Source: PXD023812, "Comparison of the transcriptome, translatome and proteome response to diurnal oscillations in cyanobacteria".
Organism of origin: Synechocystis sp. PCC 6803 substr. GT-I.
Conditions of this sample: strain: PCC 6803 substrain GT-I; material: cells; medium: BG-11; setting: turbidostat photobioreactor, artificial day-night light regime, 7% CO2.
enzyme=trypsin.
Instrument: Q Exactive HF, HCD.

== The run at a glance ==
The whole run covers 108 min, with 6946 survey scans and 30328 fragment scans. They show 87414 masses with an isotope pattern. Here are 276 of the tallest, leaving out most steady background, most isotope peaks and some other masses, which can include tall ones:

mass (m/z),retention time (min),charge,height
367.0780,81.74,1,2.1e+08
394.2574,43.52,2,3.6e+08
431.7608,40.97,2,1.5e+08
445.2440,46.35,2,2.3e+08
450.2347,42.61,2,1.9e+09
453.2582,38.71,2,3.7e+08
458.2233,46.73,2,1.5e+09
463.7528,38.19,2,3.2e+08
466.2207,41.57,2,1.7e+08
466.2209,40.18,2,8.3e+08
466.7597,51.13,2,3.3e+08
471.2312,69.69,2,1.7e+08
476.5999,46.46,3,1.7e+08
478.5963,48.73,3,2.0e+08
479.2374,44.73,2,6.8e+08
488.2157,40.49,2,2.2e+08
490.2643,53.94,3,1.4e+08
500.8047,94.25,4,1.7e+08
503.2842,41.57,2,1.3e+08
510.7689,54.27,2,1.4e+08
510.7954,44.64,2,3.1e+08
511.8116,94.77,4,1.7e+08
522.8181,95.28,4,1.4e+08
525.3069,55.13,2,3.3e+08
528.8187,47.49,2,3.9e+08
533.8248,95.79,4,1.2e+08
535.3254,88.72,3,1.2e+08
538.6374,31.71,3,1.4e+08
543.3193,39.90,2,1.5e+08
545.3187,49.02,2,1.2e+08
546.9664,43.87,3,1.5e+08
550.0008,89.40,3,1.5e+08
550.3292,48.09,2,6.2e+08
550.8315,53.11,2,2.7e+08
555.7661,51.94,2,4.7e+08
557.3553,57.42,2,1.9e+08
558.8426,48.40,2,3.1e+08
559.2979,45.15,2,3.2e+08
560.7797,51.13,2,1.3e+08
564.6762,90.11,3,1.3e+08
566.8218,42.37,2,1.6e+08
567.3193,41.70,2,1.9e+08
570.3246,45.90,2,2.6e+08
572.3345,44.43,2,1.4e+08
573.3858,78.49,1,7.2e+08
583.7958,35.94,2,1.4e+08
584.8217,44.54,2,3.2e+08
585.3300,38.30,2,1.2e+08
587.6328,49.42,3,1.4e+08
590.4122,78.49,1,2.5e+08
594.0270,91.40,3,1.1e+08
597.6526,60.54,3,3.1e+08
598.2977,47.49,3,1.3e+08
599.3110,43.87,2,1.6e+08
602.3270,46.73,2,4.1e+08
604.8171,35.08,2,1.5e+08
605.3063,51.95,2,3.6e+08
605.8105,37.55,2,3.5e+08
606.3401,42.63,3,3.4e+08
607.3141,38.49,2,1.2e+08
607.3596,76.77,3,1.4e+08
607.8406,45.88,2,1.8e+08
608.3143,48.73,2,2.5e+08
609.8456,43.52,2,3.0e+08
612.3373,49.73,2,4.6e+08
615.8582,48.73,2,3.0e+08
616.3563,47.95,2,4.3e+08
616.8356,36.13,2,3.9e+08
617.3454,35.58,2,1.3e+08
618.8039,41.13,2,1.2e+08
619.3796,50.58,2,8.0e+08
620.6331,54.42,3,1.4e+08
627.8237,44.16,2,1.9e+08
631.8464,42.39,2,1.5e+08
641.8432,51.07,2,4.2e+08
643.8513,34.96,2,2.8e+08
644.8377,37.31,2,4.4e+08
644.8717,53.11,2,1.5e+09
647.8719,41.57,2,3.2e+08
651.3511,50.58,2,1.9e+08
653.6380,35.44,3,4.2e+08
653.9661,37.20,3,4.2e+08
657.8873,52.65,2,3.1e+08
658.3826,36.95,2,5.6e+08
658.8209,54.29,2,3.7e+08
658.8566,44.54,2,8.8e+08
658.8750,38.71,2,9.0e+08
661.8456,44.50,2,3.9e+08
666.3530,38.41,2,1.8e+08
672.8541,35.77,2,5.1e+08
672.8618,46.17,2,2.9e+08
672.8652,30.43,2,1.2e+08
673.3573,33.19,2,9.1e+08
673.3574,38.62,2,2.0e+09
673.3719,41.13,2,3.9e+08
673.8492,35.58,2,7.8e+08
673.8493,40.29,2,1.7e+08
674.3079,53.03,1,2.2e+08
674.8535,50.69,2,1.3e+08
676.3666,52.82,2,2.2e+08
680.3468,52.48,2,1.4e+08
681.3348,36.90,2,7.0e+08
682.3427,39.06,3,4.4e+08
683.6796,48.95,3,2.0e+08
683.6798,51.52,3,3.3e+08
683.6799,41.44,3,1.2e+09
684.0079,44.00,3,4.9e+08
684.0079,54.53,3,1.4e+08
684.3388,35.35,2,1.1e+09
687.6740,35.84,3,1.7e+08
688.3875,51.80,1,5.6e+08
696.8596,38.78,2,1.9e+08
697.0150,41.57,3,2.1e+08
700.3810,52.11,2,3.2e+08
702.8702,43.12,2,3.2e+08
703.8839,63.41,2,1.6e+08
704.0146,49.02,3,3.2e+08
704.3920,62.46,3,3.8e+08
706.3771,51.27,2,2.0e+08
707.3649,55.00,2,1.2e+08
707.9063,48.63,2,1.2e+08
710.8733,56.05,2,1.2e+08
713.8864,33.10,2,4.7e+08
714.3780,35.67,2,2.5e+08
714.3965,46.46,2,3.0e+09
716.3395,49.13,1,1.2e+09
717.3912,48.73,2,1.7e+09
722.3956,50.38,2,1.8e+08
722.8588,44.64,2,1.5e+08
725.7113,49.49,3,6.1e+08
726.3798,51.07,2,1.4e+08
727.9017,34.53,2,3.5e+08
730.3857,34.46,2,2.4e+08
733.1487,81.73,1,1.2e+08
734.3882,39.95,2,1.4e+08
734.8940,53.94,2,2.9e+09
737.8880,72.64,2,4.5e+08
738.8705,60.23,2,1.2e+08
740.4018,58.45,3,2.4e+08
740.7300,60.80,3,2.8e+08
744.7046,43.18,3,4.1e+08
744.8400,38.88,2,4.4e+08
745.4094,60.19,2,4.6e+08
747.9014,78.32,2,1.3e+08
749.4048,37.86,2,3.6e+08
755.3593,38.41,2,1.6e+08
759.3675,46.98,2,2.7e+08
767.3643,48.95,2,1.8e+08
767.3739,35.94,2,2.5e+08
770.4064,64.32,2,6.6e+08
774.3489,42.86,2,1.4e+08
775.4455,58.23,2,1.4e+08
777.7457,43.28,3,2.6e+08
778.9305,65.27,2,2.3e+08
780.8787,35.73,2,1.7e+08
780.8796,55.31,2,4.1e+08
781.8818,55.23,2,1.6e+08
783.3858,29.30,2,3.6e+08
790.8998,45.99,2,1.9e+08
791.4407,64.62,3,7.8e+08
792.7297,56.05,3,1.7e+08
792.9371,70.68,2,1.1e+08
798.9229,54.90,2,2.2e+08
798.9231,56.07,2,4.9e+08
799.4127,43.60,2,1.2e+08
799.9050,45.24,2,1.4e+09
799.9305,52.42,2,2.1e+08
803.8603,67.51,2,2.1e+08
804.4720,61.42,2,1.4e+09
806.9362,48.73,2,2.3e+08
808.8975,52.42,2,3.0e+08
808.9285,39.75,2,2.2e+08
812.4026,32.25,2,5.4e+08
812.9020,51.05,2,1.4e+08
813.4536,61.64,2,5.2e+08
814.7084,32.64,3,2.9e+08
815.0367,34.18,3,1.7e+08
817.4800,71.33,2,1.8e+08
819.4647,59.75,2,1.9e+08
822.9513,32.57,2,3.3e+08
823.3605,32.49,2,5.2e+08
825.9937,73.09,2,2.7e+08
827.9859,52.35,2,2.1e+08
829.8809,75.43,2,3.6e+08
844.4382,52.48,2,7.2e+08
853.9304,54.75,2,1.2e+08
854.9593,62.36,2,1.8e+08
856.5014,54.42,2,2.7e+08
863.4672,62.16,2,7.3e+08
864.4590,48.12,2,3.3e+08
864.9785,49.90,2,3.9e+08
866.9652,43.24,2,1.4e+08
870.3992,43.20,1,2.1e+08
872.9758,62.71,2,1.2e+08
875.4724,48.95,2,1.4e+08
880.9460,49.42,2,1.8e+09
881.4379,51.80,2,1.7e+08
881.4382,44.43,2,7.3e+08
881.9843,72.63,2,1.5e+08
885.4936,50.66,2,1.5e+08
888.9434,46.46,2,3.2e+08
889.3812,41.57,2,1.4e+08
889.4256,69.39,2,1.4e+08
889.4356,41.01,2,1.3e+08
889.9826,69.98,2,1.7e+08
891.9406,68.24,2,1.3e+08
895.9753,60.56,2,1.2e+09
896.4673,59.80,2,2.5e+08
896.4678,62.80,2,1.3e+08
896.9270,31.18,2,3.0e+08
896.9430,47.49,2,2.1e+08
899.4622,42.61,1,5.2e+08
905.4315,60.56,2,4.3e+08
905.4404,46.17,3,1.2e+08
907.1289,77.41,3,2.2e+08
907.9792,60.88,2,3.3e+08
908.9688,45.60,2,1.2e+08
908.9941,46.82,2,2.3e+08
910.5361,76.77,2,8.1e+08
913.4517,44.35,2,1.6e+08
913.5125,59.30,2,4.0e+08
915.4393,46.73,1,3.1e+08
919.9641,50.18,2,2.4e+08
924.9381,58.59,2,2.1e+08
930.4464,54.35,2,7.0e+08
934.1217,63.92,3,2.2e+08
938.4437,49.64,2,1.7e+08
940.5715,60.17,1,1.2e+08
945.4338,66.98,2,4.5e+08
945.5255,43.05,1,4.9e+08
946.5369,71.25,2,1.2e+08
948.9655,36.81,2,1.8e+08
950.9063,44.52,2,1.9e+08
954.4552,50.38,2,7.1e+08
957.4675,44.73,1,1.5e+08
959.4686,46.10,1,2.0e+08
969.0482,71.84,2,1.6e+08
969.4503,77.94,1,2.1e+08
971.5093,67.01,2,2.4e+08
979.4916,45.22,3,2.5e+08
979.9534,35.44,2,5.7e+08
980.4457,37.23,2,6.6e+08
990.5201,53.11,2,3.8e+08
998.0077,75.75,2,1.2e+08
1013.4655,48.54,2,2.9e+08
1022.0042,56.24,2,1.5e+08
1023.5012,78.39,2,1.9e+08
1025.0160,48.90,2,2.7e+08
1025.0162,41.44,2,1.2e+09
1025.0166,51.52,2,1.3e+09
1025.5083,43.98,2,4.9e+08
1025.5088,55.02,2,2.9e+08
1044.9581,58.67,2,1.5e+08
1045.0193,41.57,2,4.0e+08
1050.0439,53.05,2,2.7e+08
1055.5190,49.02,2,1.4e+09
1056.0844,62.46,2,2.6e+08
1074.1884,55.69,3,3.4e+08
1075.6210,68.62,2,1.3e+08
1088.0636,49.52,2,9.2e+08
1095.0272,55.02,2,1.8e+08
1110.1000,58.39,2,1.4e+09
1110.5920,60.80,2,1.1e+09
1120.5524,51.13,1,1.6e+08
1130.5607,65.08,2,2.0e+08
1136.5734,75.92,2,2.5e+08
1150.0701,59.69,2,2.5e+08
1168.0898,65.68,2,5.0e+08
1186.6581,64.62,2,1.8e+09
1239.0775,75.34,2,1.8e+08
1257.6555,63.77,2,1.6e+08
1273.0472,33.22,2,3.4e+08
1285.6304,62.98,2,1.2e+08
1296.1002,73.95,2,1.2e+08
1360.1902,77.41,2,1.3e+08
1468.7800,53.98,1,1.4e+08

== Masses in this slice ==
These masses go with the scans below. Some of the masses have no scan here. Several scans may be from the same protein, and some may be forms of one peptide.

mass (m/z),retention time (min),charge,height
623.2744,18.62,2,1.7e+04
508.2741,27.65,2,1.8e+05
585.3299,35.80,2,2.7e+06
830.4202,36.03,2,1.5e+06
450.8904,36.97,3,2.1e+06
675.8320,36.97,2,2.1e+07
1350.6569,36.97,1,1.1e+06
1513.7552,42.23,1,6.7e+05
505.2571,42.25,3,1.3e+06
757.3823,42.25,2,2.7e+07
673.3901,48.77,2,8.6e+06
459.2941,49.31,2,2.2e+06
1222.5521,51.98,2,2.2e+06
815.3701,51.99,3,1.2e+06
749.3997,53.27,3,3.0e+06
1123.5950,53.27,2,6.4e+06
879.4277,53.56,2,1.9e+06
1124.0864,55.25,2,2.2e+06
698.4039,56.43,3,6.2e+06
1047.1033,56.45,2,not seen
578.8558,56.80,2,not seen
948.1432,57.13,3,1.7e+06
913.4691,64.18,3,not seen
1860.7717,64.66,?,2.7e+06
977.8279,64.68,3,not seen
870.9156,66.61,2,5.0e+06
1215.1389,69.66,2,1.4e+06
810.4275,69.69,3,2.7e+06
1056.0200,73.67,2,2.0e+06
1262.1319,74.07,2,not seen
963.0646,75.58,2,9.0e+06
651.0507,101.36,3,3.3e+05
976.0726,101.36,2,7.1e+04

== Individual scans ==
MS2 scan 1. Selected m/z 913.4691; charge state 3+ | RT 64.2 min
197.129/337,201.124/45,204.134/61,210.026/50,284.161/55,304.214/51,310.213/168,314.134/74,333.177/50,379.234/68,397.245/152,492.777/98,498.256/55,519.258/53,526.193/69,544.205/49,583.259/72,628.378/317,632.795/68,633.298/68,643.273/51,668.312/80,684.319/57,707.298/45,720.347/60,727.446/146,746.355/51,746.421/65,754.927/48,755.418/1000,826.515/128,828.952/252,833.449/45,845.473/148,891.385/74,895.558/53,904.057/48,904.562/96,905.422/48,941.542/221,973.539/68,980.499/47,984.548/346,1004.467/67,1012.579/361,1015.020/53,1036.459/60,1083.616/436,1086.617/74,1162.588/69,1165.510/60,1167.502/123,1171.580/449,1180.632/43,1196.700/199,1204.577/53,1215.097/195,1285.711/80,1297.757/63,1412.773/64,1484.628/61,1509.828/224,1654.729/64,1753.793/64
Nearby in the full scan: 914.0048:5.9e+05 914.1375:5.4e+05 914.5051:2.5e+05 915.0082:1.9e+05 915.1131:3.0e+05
Identified fragments:
204.134: y2 +GK
333.177: y3 +E
519.258: y4 +W
891.385: y7 +EQD
1004.467: y8 +L
1204.577: y10 +SL
1015.020: y17(2+)
1171.580: y20(2+) +PTD
1215.097: y21(2+) +S
197.129: b2 +[Delta:H(2)C(2)]-LG
310.213: b3 +L
397.245: b4 +S
379.234: b4-H2O
314.134: int. PTD
Best match: [Delta:H(2)C(2)]-LGLSPTDEERPVLTSLLEQDWEGK, about even

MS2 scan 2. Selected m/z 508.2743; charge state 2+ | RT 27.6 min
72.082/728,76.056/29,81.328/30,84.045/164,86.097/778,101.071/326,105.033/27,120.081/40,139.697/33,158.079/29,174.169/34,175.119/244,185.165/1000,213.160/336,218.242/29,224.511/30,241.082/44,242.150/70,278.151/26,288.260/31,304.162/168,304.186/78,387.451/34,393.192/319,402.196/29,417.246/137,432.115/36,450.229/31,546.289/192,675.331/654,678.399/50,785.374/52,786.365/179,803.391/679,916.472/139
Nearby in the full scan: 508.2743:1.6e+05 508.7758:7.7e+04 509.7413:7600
Identified fragments:
175.119: y1 +R
304.162: y2 +E
417.246: y3 +L
546.289: y4 +E
675.331: y5 +E
803.391: y6 +Q
402.196: y6(2+)
916.472: y7 +L
213.160: b2 +VL
785.374: y6-H2O
786.365: y6-NH3
393.192: y6-H2O(2+)
450.229: y7-NH3(2+)
185.165: a2
242.150: int. LQ
72.082: imm V
84.045: imm E-H2O
86.097: imm L/I
101.071: imm Q
Best match: VLQEELER, almost certain

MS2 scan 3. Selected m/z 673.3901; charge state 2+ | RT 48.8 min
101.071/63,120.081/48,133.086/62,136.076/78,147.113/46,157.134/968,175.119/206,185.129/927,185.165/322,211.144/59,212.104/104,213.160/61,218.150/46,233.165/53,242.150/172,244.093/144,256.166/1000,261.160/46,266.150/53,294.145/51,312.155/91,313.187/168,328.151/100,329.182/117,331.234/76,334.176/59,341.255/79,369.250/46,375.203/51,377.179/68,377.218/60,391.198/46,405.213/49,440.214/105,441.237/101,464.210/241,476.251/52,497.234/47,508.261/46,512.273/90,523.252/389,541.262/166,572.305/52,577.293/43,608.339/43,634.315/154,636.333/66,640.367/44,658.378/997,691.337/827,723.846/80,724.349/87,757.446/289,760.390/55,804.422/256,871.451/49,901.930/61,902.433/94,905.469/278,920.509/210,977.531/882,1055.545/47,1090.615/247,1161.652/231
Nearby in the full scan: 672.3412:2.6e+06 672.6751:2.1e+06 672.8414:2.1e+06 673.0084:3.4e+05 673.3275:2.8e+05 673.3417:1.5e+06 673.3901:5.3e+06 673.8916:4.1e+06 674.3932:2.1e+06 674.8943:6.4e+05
Identified fragments:
147.113: y1 +K
218.150: y2 +A
331.234: y3 +L
658.378: y6 +PTE
757.446: y7 +V
920.509: y8 +Y
977.531: y9 +G
1090.615: y10 +L
1161.652: y11 +A
185.129: b2 +AI
256.166: b3 +A
369.250: b4 +L
640.367: y6-H2O
157.134: a2
341.255: a4
242.150: int. ALG
328.151: int. PTE
334.176: int. LGY
405.213: int. ALGY
441.237: int. PTEL
512.273: int. PTELA
136.076: imm Y
Best match: AIALGYVPTELAK, almost certain

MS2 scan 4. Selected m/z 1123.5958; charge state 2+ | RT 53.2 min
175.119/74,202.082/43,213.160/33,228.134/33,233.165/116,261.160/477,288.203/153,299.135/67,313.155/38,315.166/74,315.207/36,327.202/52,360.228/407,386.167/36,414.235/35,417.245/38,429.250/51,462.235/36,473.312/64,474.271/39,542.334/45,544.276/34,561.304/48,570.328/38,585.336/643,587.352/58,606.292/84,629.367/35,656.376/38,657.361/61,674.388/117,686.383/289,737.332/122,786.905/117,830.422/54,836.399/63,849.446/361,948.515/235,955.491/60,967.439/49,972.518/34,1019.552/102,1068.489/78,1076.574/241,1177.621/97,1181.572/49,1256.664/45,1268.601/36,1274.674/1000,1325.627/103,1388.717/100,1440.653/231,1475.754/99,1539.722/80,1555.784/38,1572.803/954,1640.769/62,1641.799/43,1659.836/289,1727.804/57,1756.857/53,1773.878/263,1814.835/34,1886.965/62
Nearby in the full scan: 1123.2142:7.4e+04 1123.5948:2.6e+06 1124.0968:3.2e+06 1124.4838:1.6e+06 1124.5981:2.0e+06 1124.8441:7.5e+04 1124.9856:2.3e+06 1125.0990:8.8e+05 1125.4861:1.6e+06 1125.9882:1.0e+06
Identified fragments:
175.119: y1 +R
288.203: y2 +I
417.245: y3 +E
585.336: y5 +PA
686.383: y6 +T
849.446: y7 +Y
948.515: y8 +V
1019.552: y9 +A
1076.574: y10 +G
1177.621: y11 +T
1274.674: y12 +P
1388.717: y13 +N
1475.754: y14 +S
1572.803: y15 +P
786.905: y15(2+)
1659.836: y16 +S
830.422: y16(2+)
1773.878: y17 +N
1886.965: y18 +L
261.160: b2 +LF
360.228: b3 +V
473.312: b4 +L
587.352: b5 +N
674.388: b6 +S
972.518: b9 +PSN
1256.664: y12-H2O
1555.784: y15-NH3
1756.857: y17-NH3
570.328: b5-NH3
656.376: b6-H2O
657.361: b6-NH3
955.491: b9-NH3
233.165: a2
202.082: int. NS
213.160: int. VL
228.134: int. LN
299.135: int. NSP
315.166: int. LNS
327.202: int. VLN
386.167: int. NSPS
414.235: int. VLNS
474.271: int. FVLN
Best match: LFVLNSPSNPTGAVYTPAEIR, almost certain
Likely also present: GTDC[Carbamidomethyl]SSTVDGSLTMVMGGDMVK, 2+, precursor 1124.48. Ions: y6 606.292, y7 737.332, y8 836.399, y9 967.439, y10 1068.489, y11 1181.572, y12 1268.601, y13 1325.627, y14 1440.653, y15 1539.722, y16 1640.769, y17 1727.804, y18 1814.835

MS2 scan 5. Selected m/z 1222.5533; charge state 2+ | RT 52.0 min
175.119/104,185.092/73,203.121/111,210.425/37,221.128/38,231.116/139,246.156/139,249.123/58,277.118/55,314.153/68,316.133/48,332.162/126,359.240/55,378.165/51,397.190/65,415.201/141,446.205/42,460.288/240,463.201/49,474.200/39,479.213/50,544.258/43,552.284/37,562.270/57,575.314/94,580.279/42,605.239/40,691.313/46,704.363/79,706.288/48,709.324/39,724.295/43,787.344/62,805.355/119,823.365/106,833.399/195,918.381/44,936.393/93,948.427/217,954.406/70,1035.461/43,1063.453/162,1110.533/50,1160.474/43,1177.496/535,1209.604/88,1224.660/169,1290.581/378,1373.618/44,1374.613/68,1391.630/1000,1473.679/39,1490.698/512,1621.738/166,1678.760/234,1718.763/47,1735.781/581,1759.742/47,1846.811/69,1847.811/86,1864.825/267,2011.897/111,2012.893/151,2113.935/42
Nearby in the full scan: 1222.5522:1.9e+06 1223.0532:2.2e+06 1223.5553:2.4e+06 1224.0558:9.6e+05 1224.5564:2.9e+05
Identified fragments:
175.119: y1 +R
246.156: y2 +A
359.240: y3 +I
460.288: y4 +T
575.314: y5 +D
704.363: y6 +E
833.399: y7 +E
948.427: y8 +D
1063.453: y9 +D
1177.496: y10 +N
1290.581: y11 +L
1391.630: y12 +T
1490.698: y13 +V
1621.738: y14 +M
1678.760: y15 +G
1735.781: y16 +G
1864.825: y17 +E
2011.897: y18 +F
231.116: b2 +VM
332.162: b3 +T
580.279: b5 +TF
709.324: b6 +E
823.365: b8 +GG
954.406: b9 +M
1160.474: y10-NH3
1373.618: y12-H2O
1374.613: y12-NH3
1473.679: y13-NH3
1718.763: y16-NH3
1846.811: y17-H2O
1847.811: y17-NH3
314.153: b3-H2O
415.201: b4-H2O
562.270: b5-H2O
691.313: b6-H2O
805.355: b8-H2O
936.393: b9-H2O
1035.461: b10-H2O
203.121: a2
552.284: a5
221.128: int. TF-CO
249.123: int. TF
277.118: int. FE
378.165: int. TFE
479.213: int. TTFE
2012.893: y18 isotope
Best match: VMTTFEGGMVTLNDDEEDTIAR, almost certain

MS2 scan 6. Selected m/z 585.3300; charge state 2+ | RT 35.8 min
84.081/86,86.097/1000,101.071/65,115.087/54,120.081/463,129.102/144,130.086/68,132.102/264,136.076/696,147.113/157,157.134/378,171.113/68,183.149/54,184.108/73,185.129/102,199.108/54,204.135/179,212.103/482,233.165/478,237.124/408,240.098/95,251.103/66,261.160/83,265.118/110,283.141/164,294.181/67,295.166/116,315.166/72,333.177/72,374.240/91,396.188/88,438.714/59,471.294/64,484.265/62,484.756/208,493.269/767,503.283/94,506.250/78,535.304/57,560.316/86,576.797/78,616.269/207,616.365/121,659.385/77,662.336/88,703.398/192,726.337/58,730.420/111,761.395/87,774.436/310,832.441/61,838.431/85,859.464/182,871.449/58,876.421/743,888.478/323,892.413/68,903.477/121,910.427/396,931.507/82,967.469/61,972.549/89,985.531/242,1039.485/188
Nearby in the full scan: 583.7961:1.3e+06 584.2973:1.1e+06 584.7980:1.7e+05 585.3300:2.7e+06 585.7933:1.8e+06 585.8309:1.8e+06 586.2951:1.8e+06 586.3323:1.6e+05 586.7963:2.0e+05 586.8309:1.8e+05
Identified fragments:
147.113: y1 +K
374.240: y3 +NI
503.283: y4 +E
616.365: y5 +L
703.398: y6 +S
774.436: y7 +A
888.478: y8 +N
985.531: y9 +P
493.269: y9(2+)
185.129: b2 +AL
129.102: y1-H2O
130.086: y1-NH3
871.449: y8-NH3
484.265: y9-H2O(2+)
484.756: y9-NH3(2+)
157.134: a2
283.141: int. PNA
84.081: imm K-NH3
86.097: imm L/I
Best match: ALPNASLENIK, almost certain
Likely also present: FISRQEDYI, 2+, precursor 585.79. Ions: y1 132.102, b2 261.160, y2 295.166, b6 761.395, b7 876.421, y7 910.427, b8 1039.485

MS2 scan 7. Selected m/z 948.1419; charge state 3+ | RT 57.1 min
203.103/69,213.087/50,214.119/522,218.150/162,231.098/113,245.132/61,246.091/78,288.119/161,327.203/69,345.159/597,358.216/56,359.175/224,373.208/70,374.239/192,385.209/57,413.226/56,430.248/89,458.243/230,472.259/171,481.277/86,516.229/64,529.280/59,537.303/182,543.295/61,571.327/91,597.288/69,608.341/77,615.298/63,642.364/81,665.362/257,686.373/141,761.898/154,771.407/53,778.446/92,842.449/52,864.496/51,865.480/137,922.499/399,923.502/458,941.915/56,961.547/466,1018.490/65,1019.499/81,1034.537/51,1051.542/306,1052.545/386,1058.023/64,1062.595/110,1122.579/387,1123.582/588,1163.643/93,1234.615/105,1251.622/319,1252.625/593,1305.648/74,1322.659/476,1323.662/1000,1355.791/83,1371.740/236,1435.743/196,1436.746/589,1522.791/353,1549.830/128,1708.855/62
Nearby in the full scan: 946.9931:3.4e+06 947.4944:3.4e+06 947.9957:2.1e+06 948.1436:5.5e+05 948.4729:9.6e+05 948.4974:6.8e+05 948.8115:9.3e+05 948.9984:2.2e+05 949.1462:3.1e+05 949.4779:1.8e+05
Identified fragments:
218.150: y2 +AK
864.496: y8
961.547: y9 +P
481.277: y9(2+)
1062.595: y10 +T
1163.643: y11 +T
1522.791: y14 +PDF
761.898: y14(2+)
1708.855: y16 +GE
1058.023: y20(2+)
231.098: b2 +TE
288.119: b3 +G
516.229: b5 +ID
615.298: b6 +V
213.087: b2-H2O
597.288: b6-H2O
203.103: a2
Best match: TEGIDVLSFTAGEPDFTTPPHIVEAAK, highly likely
Likely also present: VNMLLAEAEGSLGAYGVAK, 2+, precursor 946.99. Ions: b2 214.119, b3 345.159, y4 374.239, b4 458.243, y5 537.303, b5 571.327, y6 608.341, b6 642.364, y7 665.362, b7 771.407, y8 778.446, b8 842.449, y9 865.480, y10 922.499, y11 1051.542, y12 1122.579, y13 1251.622, y14 1322.659, y15 1435.743

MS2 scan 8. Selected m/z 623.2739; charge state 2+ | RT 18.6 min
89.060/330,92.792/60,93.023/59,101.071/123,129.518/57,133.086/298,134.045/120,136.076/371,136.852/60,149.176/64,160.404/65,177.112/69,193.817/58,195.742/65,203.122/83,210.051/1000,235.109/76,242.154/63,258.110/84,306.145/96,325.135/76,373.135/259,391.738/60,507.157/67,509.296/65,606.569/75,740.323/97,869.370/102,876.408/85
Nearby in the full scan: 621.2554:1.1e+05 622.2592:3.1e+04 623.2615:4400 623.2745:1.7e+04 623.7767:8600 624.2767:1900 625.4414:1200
Identified fragments:
740.323: y6
869.370: y7 +E
306.145: b3 +AAY
876.408: y8-CH4SO
136.076: imm Y
Best match: AAYAESTETM[Oxidation]R, highly likely

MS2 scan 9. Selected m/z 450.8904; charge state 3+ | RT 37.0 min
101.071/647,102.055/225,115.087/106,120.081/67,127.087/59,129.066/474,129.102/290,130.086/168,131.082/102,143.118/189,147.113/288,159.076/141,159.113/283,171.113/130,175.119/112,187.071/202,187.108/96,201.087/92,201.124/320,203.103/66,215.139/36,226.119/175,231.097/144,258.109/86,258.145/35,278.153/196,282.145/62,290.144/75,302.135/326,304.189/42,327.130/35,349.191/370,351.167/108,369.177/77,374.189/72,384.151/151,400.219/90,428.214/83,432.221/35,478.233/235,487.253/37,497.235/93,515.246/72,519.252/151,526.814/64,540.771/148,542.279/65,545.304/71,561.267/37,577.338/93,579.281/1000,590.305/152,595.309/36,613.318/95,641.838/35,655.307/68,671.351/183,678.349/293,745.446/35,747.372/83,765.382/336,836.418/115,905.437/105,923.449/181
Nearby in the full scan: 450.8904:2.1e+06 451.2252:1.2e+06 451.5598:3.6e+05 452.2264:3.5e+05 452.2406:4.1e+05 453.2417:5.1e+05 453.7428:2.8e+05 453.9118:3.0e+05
Identified fragments:
147.113: y1 +K
278.153: y2 +M
349.191: y3 +A
478.233: y4 +E
579.281: y5 +T
290.144: y5(2+)
678.349: y6 +V
765.382: y7 +S
836.418: y8 +A
923.449: y9 +S
129.066: b2 +GA
258.109: b3 +E
428.214: b5 +GL
515.246: b6 +S
129.102: y1-H2O
130.086: y1-NH3
561.267: y5-H2O
747.372: y7-H2O
374.189: y7-H2O(2+)
905.437: y9-H2O
497.235: b6-H2O
655.307: b8-H2O
101.071: a2
400.219: a5
487.253: a6
131.082: int. SA-CO
143.118: int. GL-CO
159.076: int. SA
159.113: int. SV-CO
171.113: int. GL
187.071: int. EG
187.108: int. SV
201.087: int. AE
201.124: int. LS
203.103: int. TE-CO
231.097: int. TE
258.145: int. GLS
302.135: int. TEA
102.055: imm E
Best match: GAEGLSASVTEAMK, almost certain

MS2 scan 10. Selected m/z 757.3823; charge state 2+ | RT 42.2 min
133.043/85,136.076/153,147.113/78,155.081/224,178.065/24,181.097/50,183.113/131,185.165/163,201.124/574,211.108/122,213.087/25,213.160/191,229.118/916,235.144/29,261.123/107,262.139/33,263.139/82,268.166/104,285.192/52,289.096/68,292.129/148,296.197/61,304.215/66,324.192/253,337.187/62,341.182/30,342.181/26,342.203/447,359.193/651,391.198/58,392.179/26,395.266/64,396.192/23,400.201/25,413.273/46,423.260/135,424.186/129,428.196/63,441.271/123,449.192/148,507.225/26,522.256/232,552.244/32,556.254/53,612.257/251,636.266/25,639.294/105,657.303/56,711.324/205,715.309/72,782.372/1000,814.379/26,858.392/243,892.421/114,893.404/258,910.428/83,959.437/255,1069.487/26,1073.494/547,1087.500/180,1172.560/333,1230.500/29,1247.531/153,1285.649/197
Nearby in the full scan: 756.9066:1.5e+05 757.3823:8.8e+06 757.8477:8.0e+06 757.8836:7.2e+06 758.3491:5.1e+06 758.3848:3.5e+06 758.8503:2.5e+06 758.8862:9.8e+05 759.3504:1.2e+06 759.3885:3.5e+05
Identified fragments:
147.113: y1 +K
262.139: y2 +D
359.193: y3 +P
522.256: y4 +Y
782.372: y6 +PY
910.428: y7 +Q
1073.494: y8 +Y
1172.560: y9 +V
1285.649: y10 +I
229.118: b2 +EV
342.203: b3 +I
441.271: b4 +V
341.182: y3-H2O
892.421: y7-H2O
893.404: y7-NH3
211.108: b2-H2O
324.192: b3-H2O
423.260: b4-H2O
201.124: a2
413.273: a4
185.165: int. VI-CO
213.087: int. PD
213.160: int. VI
235.144: int. VY-CO
261.123: int. PY
263.139: int. VY
292.129: int. YQ
391.198: int. VYQ
424.186: int. PYY
552.244: int. YQPY
636.266: int. PYYPD
136.076: imm Y
Best match: EVIVYQPYYPDK, almost certain

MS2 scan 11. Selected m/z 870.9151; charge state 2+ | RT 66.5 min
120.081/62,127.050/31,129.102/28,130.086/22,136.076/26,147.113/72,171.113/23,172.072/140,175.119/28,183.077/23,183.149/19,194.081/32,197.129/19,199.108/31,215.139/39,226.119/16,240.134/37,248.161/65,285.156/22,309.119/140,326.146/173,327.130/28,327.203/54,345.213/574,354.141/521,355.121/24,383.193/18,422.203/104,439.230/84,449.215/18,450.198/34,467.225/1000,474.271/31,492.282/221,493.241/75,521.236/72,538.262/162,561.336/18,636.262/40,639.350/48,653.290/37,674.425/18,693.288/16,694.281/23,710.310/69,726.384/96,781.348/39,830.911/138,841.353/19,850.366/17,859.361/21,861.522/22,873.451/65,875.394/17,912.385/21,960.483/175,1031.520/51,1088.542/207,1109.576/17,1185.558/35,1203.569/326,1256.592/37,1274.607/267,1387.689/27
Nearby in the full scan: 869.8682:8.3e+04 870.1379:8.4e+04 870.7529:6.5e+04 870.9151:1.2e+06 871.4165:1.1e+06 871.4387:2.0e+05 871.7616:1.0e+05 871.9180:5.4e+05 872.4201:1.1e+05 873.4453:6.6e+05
Identified fragments:
147.113: y1 +K
248.161: y2 +T
345.213: y3 +P
492.282: y4 +F
639.350: y5 +F
726.384: y6 +S
873.451: y7 +F
960.483: y8 +S
1031.520: y9 +A
1088.542: y10 +G
1203.569: y11 +D
1274.607: y12 +A
1387.689: y13 +L
183.077: b2 +[Gln->pyro-Glu]-QA
354.141: b4 +GN
467.225: b5 +L
538.262: b6 +A
653.290: b7 +D
710.310: b8 +G
781.348: b9 +A
129.102: y1-H2O
130.086: y1-NH3
327.203: y3-H2O
474.271: y4-H2O
1185.558: y11-H2O
1256.592: y12-H2O
449.215: b5-H2O
450.198: b5-NH3
521.236: b6-NH3
636.262: b7-NH3
693.288: b8-NH3
850.366: b10-H2O
326.146: a4
439.230: a5
171.113: int. PT-CO
172.072: int. GN
199.108: int. PT
285.156: int. GNL
120.081: imm F
Best match: [Gln->pyro-Glu]-QAGNLADGASFSFFPTK, almost certain

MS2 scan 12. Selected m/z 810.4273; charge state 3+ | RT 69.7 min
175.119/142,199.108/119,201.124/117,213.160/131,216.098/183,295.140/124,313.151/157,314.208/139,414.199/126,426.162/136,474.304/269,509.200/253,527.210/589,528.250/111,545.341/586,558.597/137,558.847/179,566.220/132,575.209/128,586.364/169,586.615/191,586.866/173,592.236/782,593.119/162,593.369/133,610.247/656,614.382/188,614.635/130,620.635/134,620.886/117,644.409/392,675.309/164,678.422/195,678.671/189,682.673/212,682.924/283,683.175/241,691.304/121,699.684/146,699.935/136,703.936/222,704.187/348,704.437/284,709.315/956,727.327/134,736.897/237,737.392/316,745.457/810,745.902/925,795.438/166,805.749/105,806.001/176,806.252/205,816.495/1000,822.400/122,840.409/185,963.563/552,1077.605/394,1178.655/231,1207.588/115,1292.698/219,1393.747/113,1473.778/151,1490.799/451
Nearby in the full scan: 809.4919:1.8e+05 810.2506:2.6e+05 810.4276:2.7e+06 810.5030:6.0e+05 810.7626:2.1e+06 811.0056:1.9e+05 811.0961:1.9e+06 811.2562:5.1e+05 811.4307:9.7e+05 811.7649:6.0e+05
Identified fragments:
175.119: y1 +R
474.304: y4 +SVL
545.341: y5 +A
644.409: y6 +V
745.457: y7 +T
816.495: y8 +A
963.563: y9 +F
1077.605: y10 +N
1178.655: y11 +T
1292.698: y12 +N
1393.747: y13 +T
1490.799: y14 +P
745.902: y14(2+)
795.438: y15(2+) +V
426.162: b4
527.210: b5 +T
727.327: b7 +TV
840.409: b8 +L
1473.778: y14-NH3
736.897: y14-H2O(2+)
737.392: y14-NH3(2+)
509.200: b5-H2O
610.247: b6-H2O
709.315: b7-H2O
822.400: b8-H2O
199.108: int. PT
201.124: int. TV
213.160: int. VL
216.098: int. NT
295.140: int. PTN-H2O
313.151: int. PTN
314.208: int. TVL
414.199: int. PTNT
675.309: int. PTNTNF
Best match: [Gln->pyro-Glu]-QAENTTVLVPTNTNFATVASVLR, almost certain

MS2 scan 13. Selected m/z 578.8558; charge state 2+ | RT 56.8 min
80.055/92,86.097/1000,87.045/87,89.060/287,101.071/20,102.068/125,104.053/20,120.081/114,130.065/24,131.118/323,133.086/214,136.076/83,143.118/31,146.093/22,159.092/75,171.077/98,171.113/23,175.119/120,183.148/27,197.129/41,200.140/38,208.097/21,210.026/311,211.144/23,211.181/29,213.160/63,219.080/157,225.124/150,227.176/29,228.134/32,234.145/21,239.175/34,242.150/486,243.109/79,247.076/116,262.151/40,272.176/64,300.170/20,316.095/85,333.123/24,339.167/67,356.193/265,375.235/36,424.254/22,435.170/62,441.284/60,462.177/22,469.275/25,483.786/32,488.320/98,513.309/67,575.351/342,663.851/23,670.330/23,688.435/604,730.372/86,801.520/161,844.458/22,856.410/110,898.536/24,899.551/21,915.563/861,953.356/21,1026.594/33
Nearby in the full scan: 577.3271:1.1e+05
Identified fragments:
175.119: y1 +R
262.151: y2 +S
375.235: y3 +I
488.320: y4 +L
575.351: y5 +S
688.435: y6 +L
801.520: y7 +I
915.563: y8 +N
242.150: b2 +LQ
356.193: b3 +N
469.275: b4 +I
898.536: y8-NH3
1026.594: y9-NH3
513.309: y9-H2O(2+)
225.124: b2-NH3
339.167: b3-NH3
441.284: a4
200.140: int. NI-CO
227.176: int. IL
228.134: int. NI
243.109: int. QN
86.097: imm L/I
101.071: imm Q
Best match: LQNILSLISR, almost certain

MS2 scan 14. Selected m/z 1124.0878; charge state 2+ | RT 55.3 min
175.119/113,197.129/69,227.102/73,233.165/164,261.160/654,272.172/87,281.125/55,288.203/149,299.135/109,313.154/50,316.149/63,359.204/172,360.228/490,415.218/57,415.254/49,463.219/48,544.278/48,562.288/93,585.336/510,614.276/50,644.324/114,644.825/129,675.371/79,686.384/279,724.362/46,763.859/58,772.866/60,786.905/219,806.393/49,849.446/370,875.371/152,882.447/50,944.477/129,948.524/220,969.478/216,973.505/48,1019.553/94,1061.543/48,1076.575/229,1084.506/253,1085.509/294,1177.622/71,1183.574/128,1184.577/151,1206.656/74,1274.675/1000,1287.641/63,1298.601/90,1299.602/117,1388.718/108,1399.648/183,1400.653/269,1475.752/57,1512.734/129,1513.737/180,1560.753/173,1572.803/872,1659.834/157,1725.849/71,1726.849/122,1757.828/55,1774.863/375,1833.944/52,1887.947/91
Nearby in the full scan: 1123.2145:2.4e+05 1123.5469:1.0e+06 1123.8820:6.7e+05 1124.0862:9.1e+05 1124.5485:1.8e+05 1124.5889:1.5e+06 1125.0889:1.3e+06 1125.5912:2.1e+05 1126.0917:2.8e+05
Compared with scan 4, the neutral mass is about 0.98 Da heavier. Shared peaks include that scan's y10, y11, y12, y13, y14, y15, y15(2+) and y16. Shifted by that mass: scan 4's b6 to 675.371, b9 to 973.505, y17 to 1774.863, y18 to 1887.947.
Identified fragments:
175.119: y1 +R
288.203: y2 +I
585.336: y5 +PAE
686.384: y6 +T
849.446: y7 +Y
948.524: y8 +V
1019.553: y9 +A
1076.575: y10 +G
1177.622: y11 +T
1274.675: y12 +P
1388.718: y13 +N
1475.752: y14 +S
1572.803: y15 +P
786.905: y15(2+)
1659.834: y16 +S
1774.863: y17 +N[Deamidated]
1887.947: y18 +L
944.477: y18(2+)
261.160: b2 +LF
360.228: b3 +V
675.371: b6 +LN[Deamidated]S
973.505: b9 +PSN
1757.828: y17-NH3
233.165: a2
281.125: int. PSN-H2O
299.135: int. PSN
316.149: int. LN[Deamidated]S
415.218: int. VLN[Deamidated]S
Best match: LFVLN[Deamidated]SPSNPTGAVYTPAEIR, almost certain

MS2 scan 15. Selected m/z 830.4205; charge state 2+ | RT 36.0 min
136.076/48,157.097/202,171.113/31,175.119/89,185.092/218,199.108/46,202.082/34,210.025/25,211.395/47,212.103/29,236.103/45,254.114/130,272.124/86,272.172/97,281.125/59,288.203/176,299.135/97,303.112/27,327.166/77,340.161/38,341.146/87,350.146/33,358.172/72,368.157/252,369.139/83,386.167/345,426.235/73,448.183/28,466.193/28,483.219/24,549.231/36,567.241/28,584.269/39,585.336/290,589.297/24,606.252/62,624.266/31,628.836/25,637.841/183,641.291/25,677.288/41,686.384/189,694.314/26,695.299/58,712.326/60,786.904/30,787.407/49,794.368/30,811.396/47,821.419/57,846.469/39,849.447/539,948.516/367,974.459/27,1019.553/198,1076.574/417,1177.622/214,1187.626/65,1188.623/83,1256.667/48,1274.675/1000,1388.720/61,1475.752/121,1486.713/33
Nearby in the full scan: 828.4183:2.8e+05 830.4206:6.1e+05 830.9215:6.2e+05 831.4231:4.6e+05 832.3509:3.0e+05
Relative to scan 4, the neutral mass is about 586.35 Da lighter. The peaks in common include scan 4's y8, y9, y10, y11, y12, y13, y14 and y15(2+). Shifted by that mass: that scan's b9 to 386.167 (b4 here).
Identified fragments:
175.119: y1 +R
288.203: y2 +I
585.336: y5 +PAE
686.384: y6 +T
849.447: y7 +Y
948.516: y8 +V
1019.553: y9 +A
1076.574: y10 +G
1177.622: y11 +T
1274.675: y12 +P
637.841: y12(2+)
1388.720: y13 +N
1475.752: y14 +S
786.904: y15(2+) +P
185.092: b2 +SP
272.124: b3 +S
386.167: b4 +N
483.219: b5 +P
584.269: b6 +T
641.291: b7 +G
712.326: b8 +A
811.396: b9 +V
974.459: b10 +Y
1256.667: y12-H2O
628.836: y12-H2O(2+)
254.114: b3-H2O
368.157: b4-H2O
369.139: b4-NH3
466.193: b5-NH3
567.241: b6-NH3
624.266: b7-NH3
694.314: b8-H2O
695.299: b8-NH3
794.368: b9-NH3
157.097: a2
358.172: a4
821.419: p-H2O(2+)
171.113: int. AV
199.108: int. PT
202.082: int. SN
212.103: int. NP
281.125: int. PSN-H2O
299.135: int. PSN
327.166: int. PTGA
426.235: int. PTGAV
589.297: int. PTGAVY
136.076: imm Y
787.407: y15(2+) isotope
Best match: SPSNPTGAVYTPAEIR, almost certain

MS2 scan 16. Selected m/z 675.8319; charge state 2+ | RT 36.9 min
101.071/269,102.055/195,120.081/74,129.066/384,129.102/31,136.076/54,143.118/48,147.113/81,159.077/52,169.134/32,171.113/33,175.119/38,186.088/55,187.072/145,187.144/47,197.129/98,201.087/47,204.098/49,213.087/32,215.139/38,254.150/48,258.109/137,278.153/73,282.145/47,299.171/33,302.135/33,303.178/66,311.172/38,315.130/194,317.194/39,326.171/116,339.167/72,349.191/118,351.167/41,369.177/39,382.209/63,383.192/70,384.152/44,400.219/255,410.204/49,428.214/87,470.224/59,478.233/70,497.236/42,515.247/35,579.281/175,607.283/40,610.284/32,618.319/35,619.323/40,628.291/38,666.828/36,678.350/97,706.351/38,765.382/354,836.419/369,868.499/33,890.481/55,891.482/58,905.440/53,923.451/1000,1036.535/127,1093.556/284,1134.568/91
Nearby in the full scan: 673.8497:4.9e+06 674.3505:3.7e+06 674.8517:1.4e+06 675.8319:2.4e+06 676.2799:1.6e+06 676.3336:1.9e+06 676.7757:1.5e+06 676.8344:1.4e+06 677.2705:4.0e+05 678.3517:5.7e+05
The same neutral mass as scan 9, in a different charge state and at about the same time. Shared peaks include scan 9's y2, y3, y4, y5, y6, y7, y8 and y9.
Identified fragments:
147.113: y1 +K
278.153: y2 +M
349.191: y3 +A
478.233: y4 +E
579.281: y5 +T
678.350: y6 +V
765.382: y7 +S
383.192: y7(2+)
836.419: y8 +A
923.451: y9 +S
1036.535: y10 +L
1093.556: y11 +G
129.066: b2 +GA
258.109: b3 +E
315.130: b4 +G
428.214: b5 +L
515.247: b6 +S
129.102: y1-H2O
905.440: y9-H2O
410.204: b5-H2O
497.236: b6-H2O
101.071: a2
400.219: a5
666.828: p-H2O(2+)
143.118: int. GL-CO
159.077: int. SA
171.113: int. GL
187.072: int. EG
201.087: int. AE
302.135: int. TEA
102.055: imm E
Best match: GAEGLSASVTEAMK, almost certain

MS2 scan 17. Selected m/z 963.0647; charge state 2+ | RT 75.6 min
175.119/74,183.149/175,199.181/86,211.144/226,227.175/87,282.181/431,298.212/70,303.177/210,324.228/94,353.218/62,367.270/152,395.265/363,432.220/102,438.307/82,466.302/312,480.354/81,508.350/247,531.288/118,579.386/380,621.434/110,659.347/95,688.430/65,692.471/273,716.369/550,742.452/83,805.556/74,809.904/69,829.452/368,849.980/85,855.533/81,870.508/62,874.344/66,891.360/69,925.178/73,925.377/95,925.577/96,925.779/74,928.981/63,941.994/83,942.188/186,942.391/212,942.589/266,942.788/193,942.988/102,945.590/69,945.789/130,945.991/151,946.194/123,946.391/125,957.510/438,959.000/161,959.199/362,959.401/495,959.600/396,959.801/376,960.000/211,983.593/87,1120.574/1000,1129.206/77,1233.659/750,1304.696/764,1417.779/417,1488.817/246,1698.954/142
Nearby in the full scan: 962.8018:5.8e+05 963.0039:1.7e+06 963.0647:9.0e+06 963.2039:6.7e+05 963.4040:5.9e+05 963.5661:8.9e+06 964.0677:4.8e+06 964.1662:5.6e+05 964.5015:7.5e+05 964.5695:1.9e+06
Identified fragments:
175.119: y1 +R
303.177: y3 +GA
432.220: y4 +E
531.288: y5 +V
659.347: y6 +Q
716.369: y7 +G
829.452: y8 +L
957.510: y9 +Q
1120.574: y10 +Y
1233.659: y11 +L
1304.696: y12 +A
1417.779: y13 +L
1488.817: y14 +A
1698.954: y16 +PL
849.980: y16(2+)
227.175: b2 +LL
324.228: b3 +P
508.350: b5 +LA
621.434: b6 +L
692.471: b7 +A
805.556: b8 +L
199.181: a2
480.354: a5
183.149: int. LP-CO
211.144: int. LP
282.181: int. PLA
298.212: int. LAL
395.265: int. LPLA
466.302: int. PLALA
579.386: int. PLALAL
Best match: LLPLALALYQLGQVEGAR, almost certain

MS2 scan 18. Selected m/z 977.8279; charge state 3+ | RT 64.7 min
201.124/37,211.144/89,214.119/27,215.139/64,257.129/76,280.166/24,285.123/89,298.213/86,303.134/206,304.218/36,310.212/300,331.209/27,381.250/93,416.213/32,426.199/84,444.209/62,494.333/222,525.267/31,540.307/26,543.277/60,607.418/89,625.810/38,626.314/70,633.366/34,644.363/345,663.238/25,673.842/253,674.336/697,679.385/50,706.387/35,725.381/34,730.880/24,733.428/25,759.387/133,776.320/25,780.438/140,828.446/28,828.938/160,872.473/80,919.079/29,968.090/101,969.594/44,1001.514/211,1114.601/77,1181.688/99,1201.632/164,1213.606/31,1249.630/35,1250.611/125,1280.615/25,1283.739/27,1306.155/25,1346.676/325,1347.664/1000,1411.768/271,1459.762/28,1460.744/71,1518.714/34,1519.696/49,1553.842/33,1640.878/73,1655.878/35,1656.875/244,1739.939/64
Identified fragments:
644.363: y6
759.387: y7 +D
872.473: y8 +I
1001.514: y9 +E
1114.601: y10 +I
1201.632: y11 +S
1411.768: y13 +PL
706.387: y13(2+)
444.209: b5
543.277: b6 +V
1518.714: b15
426.199: b5-H2O
525.267: b6-H2O
626.314: b7-H2O
725.381: b8-H2O
416.213: a5
540.307: int. PLSIE
Best match: SADGLVTVLM[Oxidation]SGNQEPLSIEIDPSALEK via the M+2 peak, about even; or SADGLVTVLM[Oxidation]SGN[Deamidated]QEPLSIEIDPSALEK via the M+1 peak, less likely; or SADGLVTVLM[Oxidation]SGNQ[Deamidated]EPLSIEIDPSALEK via the M+1 peak, less likely
The 1 Da shift has two readings: isotope or deamidation.

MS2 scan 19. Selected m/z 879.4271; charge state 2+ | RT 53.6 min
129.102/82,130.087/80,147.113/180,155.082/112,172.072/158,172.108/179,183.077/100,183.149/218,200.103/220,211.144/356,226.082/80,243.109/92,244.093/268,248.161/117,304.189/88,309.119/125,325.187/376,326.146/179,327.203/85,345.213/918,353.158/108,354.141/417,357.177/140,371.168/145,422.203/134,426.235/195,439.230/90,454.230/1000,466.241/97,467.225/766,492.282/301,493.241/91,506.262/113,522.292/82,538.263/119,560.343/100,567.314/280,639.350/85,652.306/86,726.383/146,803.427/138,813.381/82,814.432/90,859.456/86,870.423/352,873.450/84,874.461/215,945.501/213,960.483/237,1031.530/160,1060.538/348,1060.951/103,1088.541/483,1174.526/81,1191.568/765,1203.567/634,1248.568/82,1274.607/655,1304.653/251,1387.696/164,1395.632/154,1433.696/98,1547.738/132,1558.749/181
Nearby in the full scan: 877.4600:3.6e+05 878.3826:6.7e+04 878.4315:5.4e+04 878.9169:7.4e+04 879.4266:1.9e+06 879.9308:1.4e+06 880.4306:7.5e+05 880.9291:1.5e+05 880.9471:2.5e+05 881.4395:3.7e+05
Against scan 11, this peptide measures about 17.02 Da heavier. Recurring here: scan 11's y5, y6, y7, y8, y10, y11, y12 and y13. Moved by the same mass: scan 11's b2 to 200.103, b4 to 371.168.
Identified fragments:
147.113: y1 +K
248.161: y2 +T
345.213: y3 +P
492.282: y4 +F
639.350: y5 +F
726.383: y6 +S
873.450: y7 +F
960.483: y8 +S
1088.541: y10 +GA
1203.567: y11 +D
1274.607: y12 +A
1387.696: y13 +L
1558.749: y15 +GN
200.103: b2 +QA
371.168: b4 +GN
129.102: y1-H2O
130.087: y1-NH3
327.203: y3-H2O
183.077: b2-NH3
353.158: b4-H2O
354.141: b4-NH3
466.241: b5-H2O
467.225: b5-NH3
538.263: b6-NH3
652.306: b7-H2O
1248.568: b13-H2O
1395.632: b14-H2O
172.108: a2
870.423: p-H2O(2+)
172.072: int. GN
243.109: int. AGN
244.093: int. ADG
357.177: int. LADG
Best match: QAGNLADGASFSFFPTK, almost certain

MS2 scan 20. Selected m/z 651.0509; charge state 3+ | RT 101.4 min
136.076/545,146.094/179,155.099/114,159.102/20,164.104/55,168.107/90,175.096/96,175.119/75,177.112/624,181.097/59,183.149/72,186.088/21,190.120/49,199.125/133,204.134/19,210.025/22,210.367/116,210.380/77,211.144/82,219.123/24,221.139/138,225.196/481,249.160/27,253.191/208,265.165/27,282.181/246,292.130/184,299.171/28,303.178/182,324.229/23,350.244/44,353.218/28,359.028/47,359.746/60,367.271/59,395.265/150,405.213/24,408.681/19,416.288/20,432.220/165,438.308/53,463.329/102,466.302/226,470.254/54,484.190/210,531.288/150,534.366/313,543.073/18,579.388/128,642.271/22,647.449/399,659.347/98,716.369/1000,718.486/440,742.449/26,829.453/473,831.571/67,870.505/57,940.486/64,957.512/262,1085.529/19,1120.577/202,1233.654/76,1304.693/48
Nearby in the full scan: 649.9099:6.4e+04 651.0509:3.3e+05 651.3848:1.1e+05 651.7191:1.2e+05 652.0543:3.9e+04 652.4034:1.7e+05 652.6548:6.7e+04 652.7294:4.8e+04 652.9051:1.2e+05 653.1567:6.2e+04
Against scan 17, the neutral mass is about 26.02 Da heavier. Shared peaks include scan 17's y5, y6, y7, y8, y9, y10, y11 and y12. Shifted by that mass: that scan's b2 to 253.191, b3 to 350.244, b5 to 534.366, b6 to 647.449, b7 to 718.486.
Identified fragments:
175.119: y1 +R
303.178: y3 +GA
432.220: y4 +E
531.288: y5 +V
659.347: y6 +Q
716.369: y7 +G
829.453: y8 +L
957.512: y9 +Q
1120.577: y10 +Y
1233.654: y11 +L
1304.693: y12 +A
253.191: b2 +[Delta:H(2)C(2)]-LL
350.244: b3 +P
463.329: b4 +L
534.366: b5 +A
647.449: b6 +L
718.486: b7 +A
831.571: b8 +L
940.486: y9-NH3
470.254: y9-H2O(2+)
225.196: a2
183.149: int. LP-CO
186.088: int. GQ
211.144: int. LP
282.181: int. PLA
292.130: int. YQ
299.171: int. QLG
324.229: int. LPL
395.265: int. LPLA
405.213: int. LYQ
466.302: int. PLALA
579.388: int. PLALAL
136.076: imm Y
Best match: [Delta:H(2)C(2)]-LLPLALALYQLGQVEGAR, highly likely

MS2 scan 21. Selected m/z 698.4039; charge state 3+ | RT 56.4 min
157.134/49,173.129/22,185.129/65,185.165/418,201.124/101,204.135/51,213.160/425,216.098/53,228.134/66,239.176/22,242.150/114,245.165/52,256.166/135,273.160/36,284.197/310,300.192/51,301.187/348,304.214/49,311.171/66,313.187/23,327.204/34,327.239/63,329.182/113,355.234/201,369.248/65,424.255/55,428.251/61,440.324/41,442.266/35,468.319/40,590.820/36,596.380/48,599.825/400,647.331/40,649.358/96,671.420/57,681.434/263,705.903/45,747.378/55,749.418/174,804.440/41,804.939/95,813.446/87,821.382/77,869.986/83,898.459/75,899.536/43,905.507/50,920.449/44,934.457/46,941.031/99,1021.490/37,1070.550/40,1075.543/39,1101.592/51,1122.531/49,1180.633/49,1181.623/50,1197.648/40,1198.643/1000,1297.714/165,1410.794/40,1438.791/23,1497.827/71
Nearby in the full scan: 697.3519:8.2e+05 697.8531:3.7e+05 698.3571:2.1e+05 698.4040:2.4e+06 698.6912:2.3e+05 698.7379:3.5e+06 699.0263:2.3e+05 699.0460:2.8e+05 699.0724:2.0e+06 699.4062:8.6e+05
Identified fragments:
204.135: y2 +GK
301.187: y3 +P
671.420: y6 +RLT
899.536: y8 +LD
1101.592: y10 +SD
1198.643: y11 +P
599.825: y11(2+)
1297.714: y12 +V
649.358: y12(2+)
1410.794: y13 +L
705.903: y13(2+)
1497.827: y14 +S
749.418: y14(2+)
813.446: y15(2+) +Q
869.986: y16(2+) +L
905.507: y17(2+) +A
941.031: y18(2+) +A
213.160: b2 +VL
284.197: b3 +A
355.234: b4 +A
468.319: b5 +L
596.380: b6 +Q
1180.633: y11-H2O
1181.623: y11-NH3
590.820: y11-H2O(2+)
804.440: y15-H2O(2+)
804.939: y15-NH3(2+)
185.165: a2
327.239: a4
440.324: a5
157.134: int. LA-CO
173.129: int. SL-CO
185.129: int. LA
201.124: int. SL
216.098: int. QS
242.150: int. LQ
256.166: int. LAA
300.192: int. SLV
311.171: int. LQS-H2O
313.187: int. ALQ
329.182: int. LQS
369.248: int. LAAL
428.251: int. QSLV
442.266: int. LQSL
Best match: VLAALQSLVPSDLDRLTPGK, almost certain

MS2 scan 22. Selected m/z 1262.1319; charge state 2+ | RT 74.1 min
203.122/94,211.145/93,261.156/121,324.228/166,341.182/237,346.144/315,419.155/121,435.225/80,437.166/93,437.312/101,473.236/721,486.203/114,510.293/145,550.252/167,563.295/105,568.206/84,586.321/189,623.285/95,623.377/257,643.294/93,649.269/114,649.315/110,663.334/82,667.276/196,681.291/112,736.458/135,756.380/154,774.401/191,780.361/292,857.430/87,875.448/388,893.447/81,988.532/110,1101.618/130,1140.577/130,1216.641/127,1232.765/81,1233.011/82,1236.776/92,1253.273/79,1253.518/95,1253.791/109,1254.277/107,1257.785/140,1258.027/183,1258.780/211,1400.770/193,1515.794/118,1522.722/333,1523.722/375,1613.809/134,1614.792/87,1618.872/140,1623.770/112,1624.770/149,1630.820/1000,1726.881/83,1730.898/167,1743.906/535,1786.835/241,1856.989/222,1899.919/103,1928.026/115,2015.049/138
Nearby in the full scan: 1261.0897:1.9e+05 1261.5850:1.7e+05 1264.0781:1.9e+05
Identified fragments:
261.156: y2 +KN
473.236: y4 +PD
586.321: y5 +L
774.401: y7 +ST
875.448: y8 +T
988.532: y9 +I
1101.618: y10 +L
1216.641: y11 +D
1400.770: y13 +AL
1515.794: y14 +D
1630.820: y15 +N[Deamidated]
1743.906: y16 +I
1856.989: y17 +L
1928.026: y18 +A
2015.049: y19 +S
346.144: b3 +MVD
667.276: b6 +YSA
780.361: b7 +L
893.447: b8 +I
857.430: y8-H2O
1726.881: y16-NH3
649.269: b6-H2O
203.122: a2
211.145: int. LP
341.182: int. PDK
435.225: int. YSAL
437.166: int. DYSA
Best match: MVDYSALIN[Deamidated]DALDLITSTLPDKN, almost certain

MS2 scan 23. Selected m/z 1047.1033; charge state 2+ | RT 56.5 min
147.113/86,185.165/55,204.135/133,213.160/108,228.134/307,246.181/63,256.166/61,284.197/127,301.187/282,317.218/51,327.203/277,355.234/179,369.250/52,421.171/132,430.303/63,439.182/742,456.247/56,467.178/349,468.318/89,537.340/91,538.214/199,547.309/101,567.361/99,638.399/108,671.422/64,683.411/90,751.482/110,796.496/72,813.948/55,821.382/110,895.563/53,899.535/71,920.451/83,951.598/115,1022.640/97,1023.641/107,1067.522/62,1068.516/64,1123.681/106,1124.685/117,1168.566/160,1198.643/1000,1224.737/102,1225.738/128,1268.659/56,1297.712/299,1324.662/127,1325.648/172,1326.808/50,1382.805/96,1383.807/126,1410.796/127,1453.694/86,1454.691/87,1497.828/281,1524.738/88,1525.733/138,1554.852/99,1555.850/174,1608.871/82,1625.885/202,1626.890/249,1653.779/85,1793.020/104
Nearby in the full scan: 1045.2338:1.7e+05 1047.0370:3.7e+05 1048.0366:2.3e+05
Same neutral mass as scan 21, in a different charge state and at about the same time. Recurring here: that scan's y2, y3, y6, y8, y11, y12, y13 and y14.
Identified fragments:
147.113: y1 +K
204.135: y2 +G
301.187: y3 +P
671.422: y6 +RLT
899.535: y8 +LD
1198.643: y11 +PSD
1297.712: y12 +V
1410.796: y13 +L
1497.828: y14 +S
1625.885: y15 +Q
213.160: b2 +VL
284.197: b3 +A
355.234: b4 +A
468.318: b5 +L
683.411: b7 +QS
796.496: b8 +L
895.563: b9 +V
1793.020: b17
1608.871: y15-NH3
185.165: a2
256.166: int. LAA
369.250: int. LAAL
1626.890: y15 isotope
Best match: VLAALQSLVPSDLDRLTPGK, almost certain

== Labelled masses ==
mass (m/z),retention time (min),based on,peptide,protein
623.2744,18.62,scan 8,AAYAESTETM[Oxidation]R,slr1847
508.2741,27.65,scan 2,VLQEELER,slr1847
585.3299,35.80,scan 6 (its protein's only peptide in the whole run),ALPNASLENIK,Slr2000 protein (P73831) (rests on one peptide)
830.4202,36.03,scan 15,SPSNPTGAVYTPAEIR,aspC
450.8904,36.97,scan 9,GAEGLSASVTEAMK,slr1847
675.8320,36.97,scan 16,GAEGLSASVTEAMK,slr1847
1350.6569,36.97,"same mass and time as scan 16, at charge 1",GAEGLSASVTEAMK,slr1847
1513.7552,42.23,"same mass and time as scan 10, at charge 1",EVIVYQPYYPDK,Slr0038 protein (Q55457)
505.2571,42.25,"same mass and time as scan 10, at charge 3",EVIVYQPYYPDK,Slr0038 protein (Q55457)
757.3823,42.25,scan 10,EVIVYQPYYPDK,Slr0038 protein (Q55457)
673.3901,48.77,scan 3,AIALGYVPTELAK,gcvT
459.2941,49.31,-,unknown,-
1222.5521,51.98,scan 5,VMTTFEGGMVTLNDDEEDTIAR,3-amino-5-hydroxybenzoic acid synthase (P73264)
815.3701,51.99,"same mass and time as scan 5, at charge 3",VMTTFEGGMVTLNDDEEDTIAR,3-amino-5-hydroxybenzoic acid synthase (P73264)
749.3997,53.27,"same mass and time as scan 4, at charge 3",LFVLNSPSNPTGAVYTPAEIR,aspC
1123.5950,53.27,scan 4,LFVLNSPSNPTGAVYTPAEIR,aspC
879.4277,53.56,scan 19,QAGNLADGASFSFFPTK,3-amino-5-hydroxybenzoic acid synthase (P73264)
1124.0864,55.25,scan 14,LFVLN[Deamidated]SPSNPTGAVYTPAEIR,aspC
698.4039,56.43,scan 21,VLAALQSLVPSDLDRLTPGK,gcvT
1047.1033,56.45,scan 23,VLAALQSLVPSDLDRLTPGK,gcvT
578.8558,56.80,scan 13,LQNILSLISR,PleD gene product (P74658)
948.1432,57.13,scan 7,TEGIDVLSFTAGEPDFTTPPHIVEAAK,aspC
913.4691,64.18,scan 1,[Delta:H(2)C(2)]-LGLSPTDEERPVLTSLLEQDWEGK (only a guess),"slr0575, if the peptide is right"
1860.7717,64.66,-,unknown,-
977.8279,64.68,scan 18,SADGLVTVLM[Oxidation]SGNQEPLSIEIDPSALEK via the M+2 peak (uncertain),slr1847
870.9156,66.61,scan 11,[Gln->pyro-Glu]-QAGNLADGASFSFFPTK,3-amino-5-hydroxybenzoic acid synthase (P73264)
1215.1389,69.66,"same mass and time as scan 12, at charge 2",[Gln->pyro-Glu]-QAENTTVLVPTNTNFATVASVLR,3-amino-5-hydroxybenzoic acid synthase (P73264)
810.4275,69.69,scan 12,[Gln->pyro-Glu]-QAENTTVLVPTNTNFATVASVLR,3-amino-5-hydroxybenzoic acid synthase (P73264)
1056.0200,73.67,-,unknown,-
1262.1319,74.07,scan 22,MVDYSALIN[Deamidated]DALDLITSTLPDKN,Slr0416 protein (Q55737)
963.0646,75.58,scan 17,LLPLALALYQLGQVEGAR,Slr0038 protein (Q55457)
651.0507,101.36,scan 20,[Delta:H(2)C(2)]-LLPLALALYQLGQVEGAR,Slr0038 protein (Q55457)
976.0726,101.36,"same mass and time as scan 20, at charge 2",[Delta:H(2)C(2)]-LLPLALALYQLGQVEGAR,Slr0038 protein (Q55457)

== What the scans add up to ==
- Scans 2, 8, 9, 16 and 18: 4 peptides of Nucleoid-associated protein slr1847 (slr1847, P73057). These scans cover residues 33-40 and 47-99 of its 114 residues.
- Scans 3, 21 and 23: 2 peptides of Aminomethyltransferase (gcvT, P54261). These scans cover residues 67-86 and 329-341 of its 372 residues.
- Scans 4, 7, 14 and 15: 3 peptides of Aspartate aminotransferase (aspC, Q55128). These scans cover residues 27-53 and 166-186 of its 389 residues.
- Scans 5, 11, 12 and 19: 3 peptides of 3-amino-5-hydroxybenzoic acid synthase (slr1140, P73264). These scans cover residues 73-95 and 176-214 of its 378 residues.
- Scans 10, 17 and 20: 2 peptides of Slr0038 protein (slr0038, Q55457). These scans cover residues 16-27 and 32-49 of its 132 residues.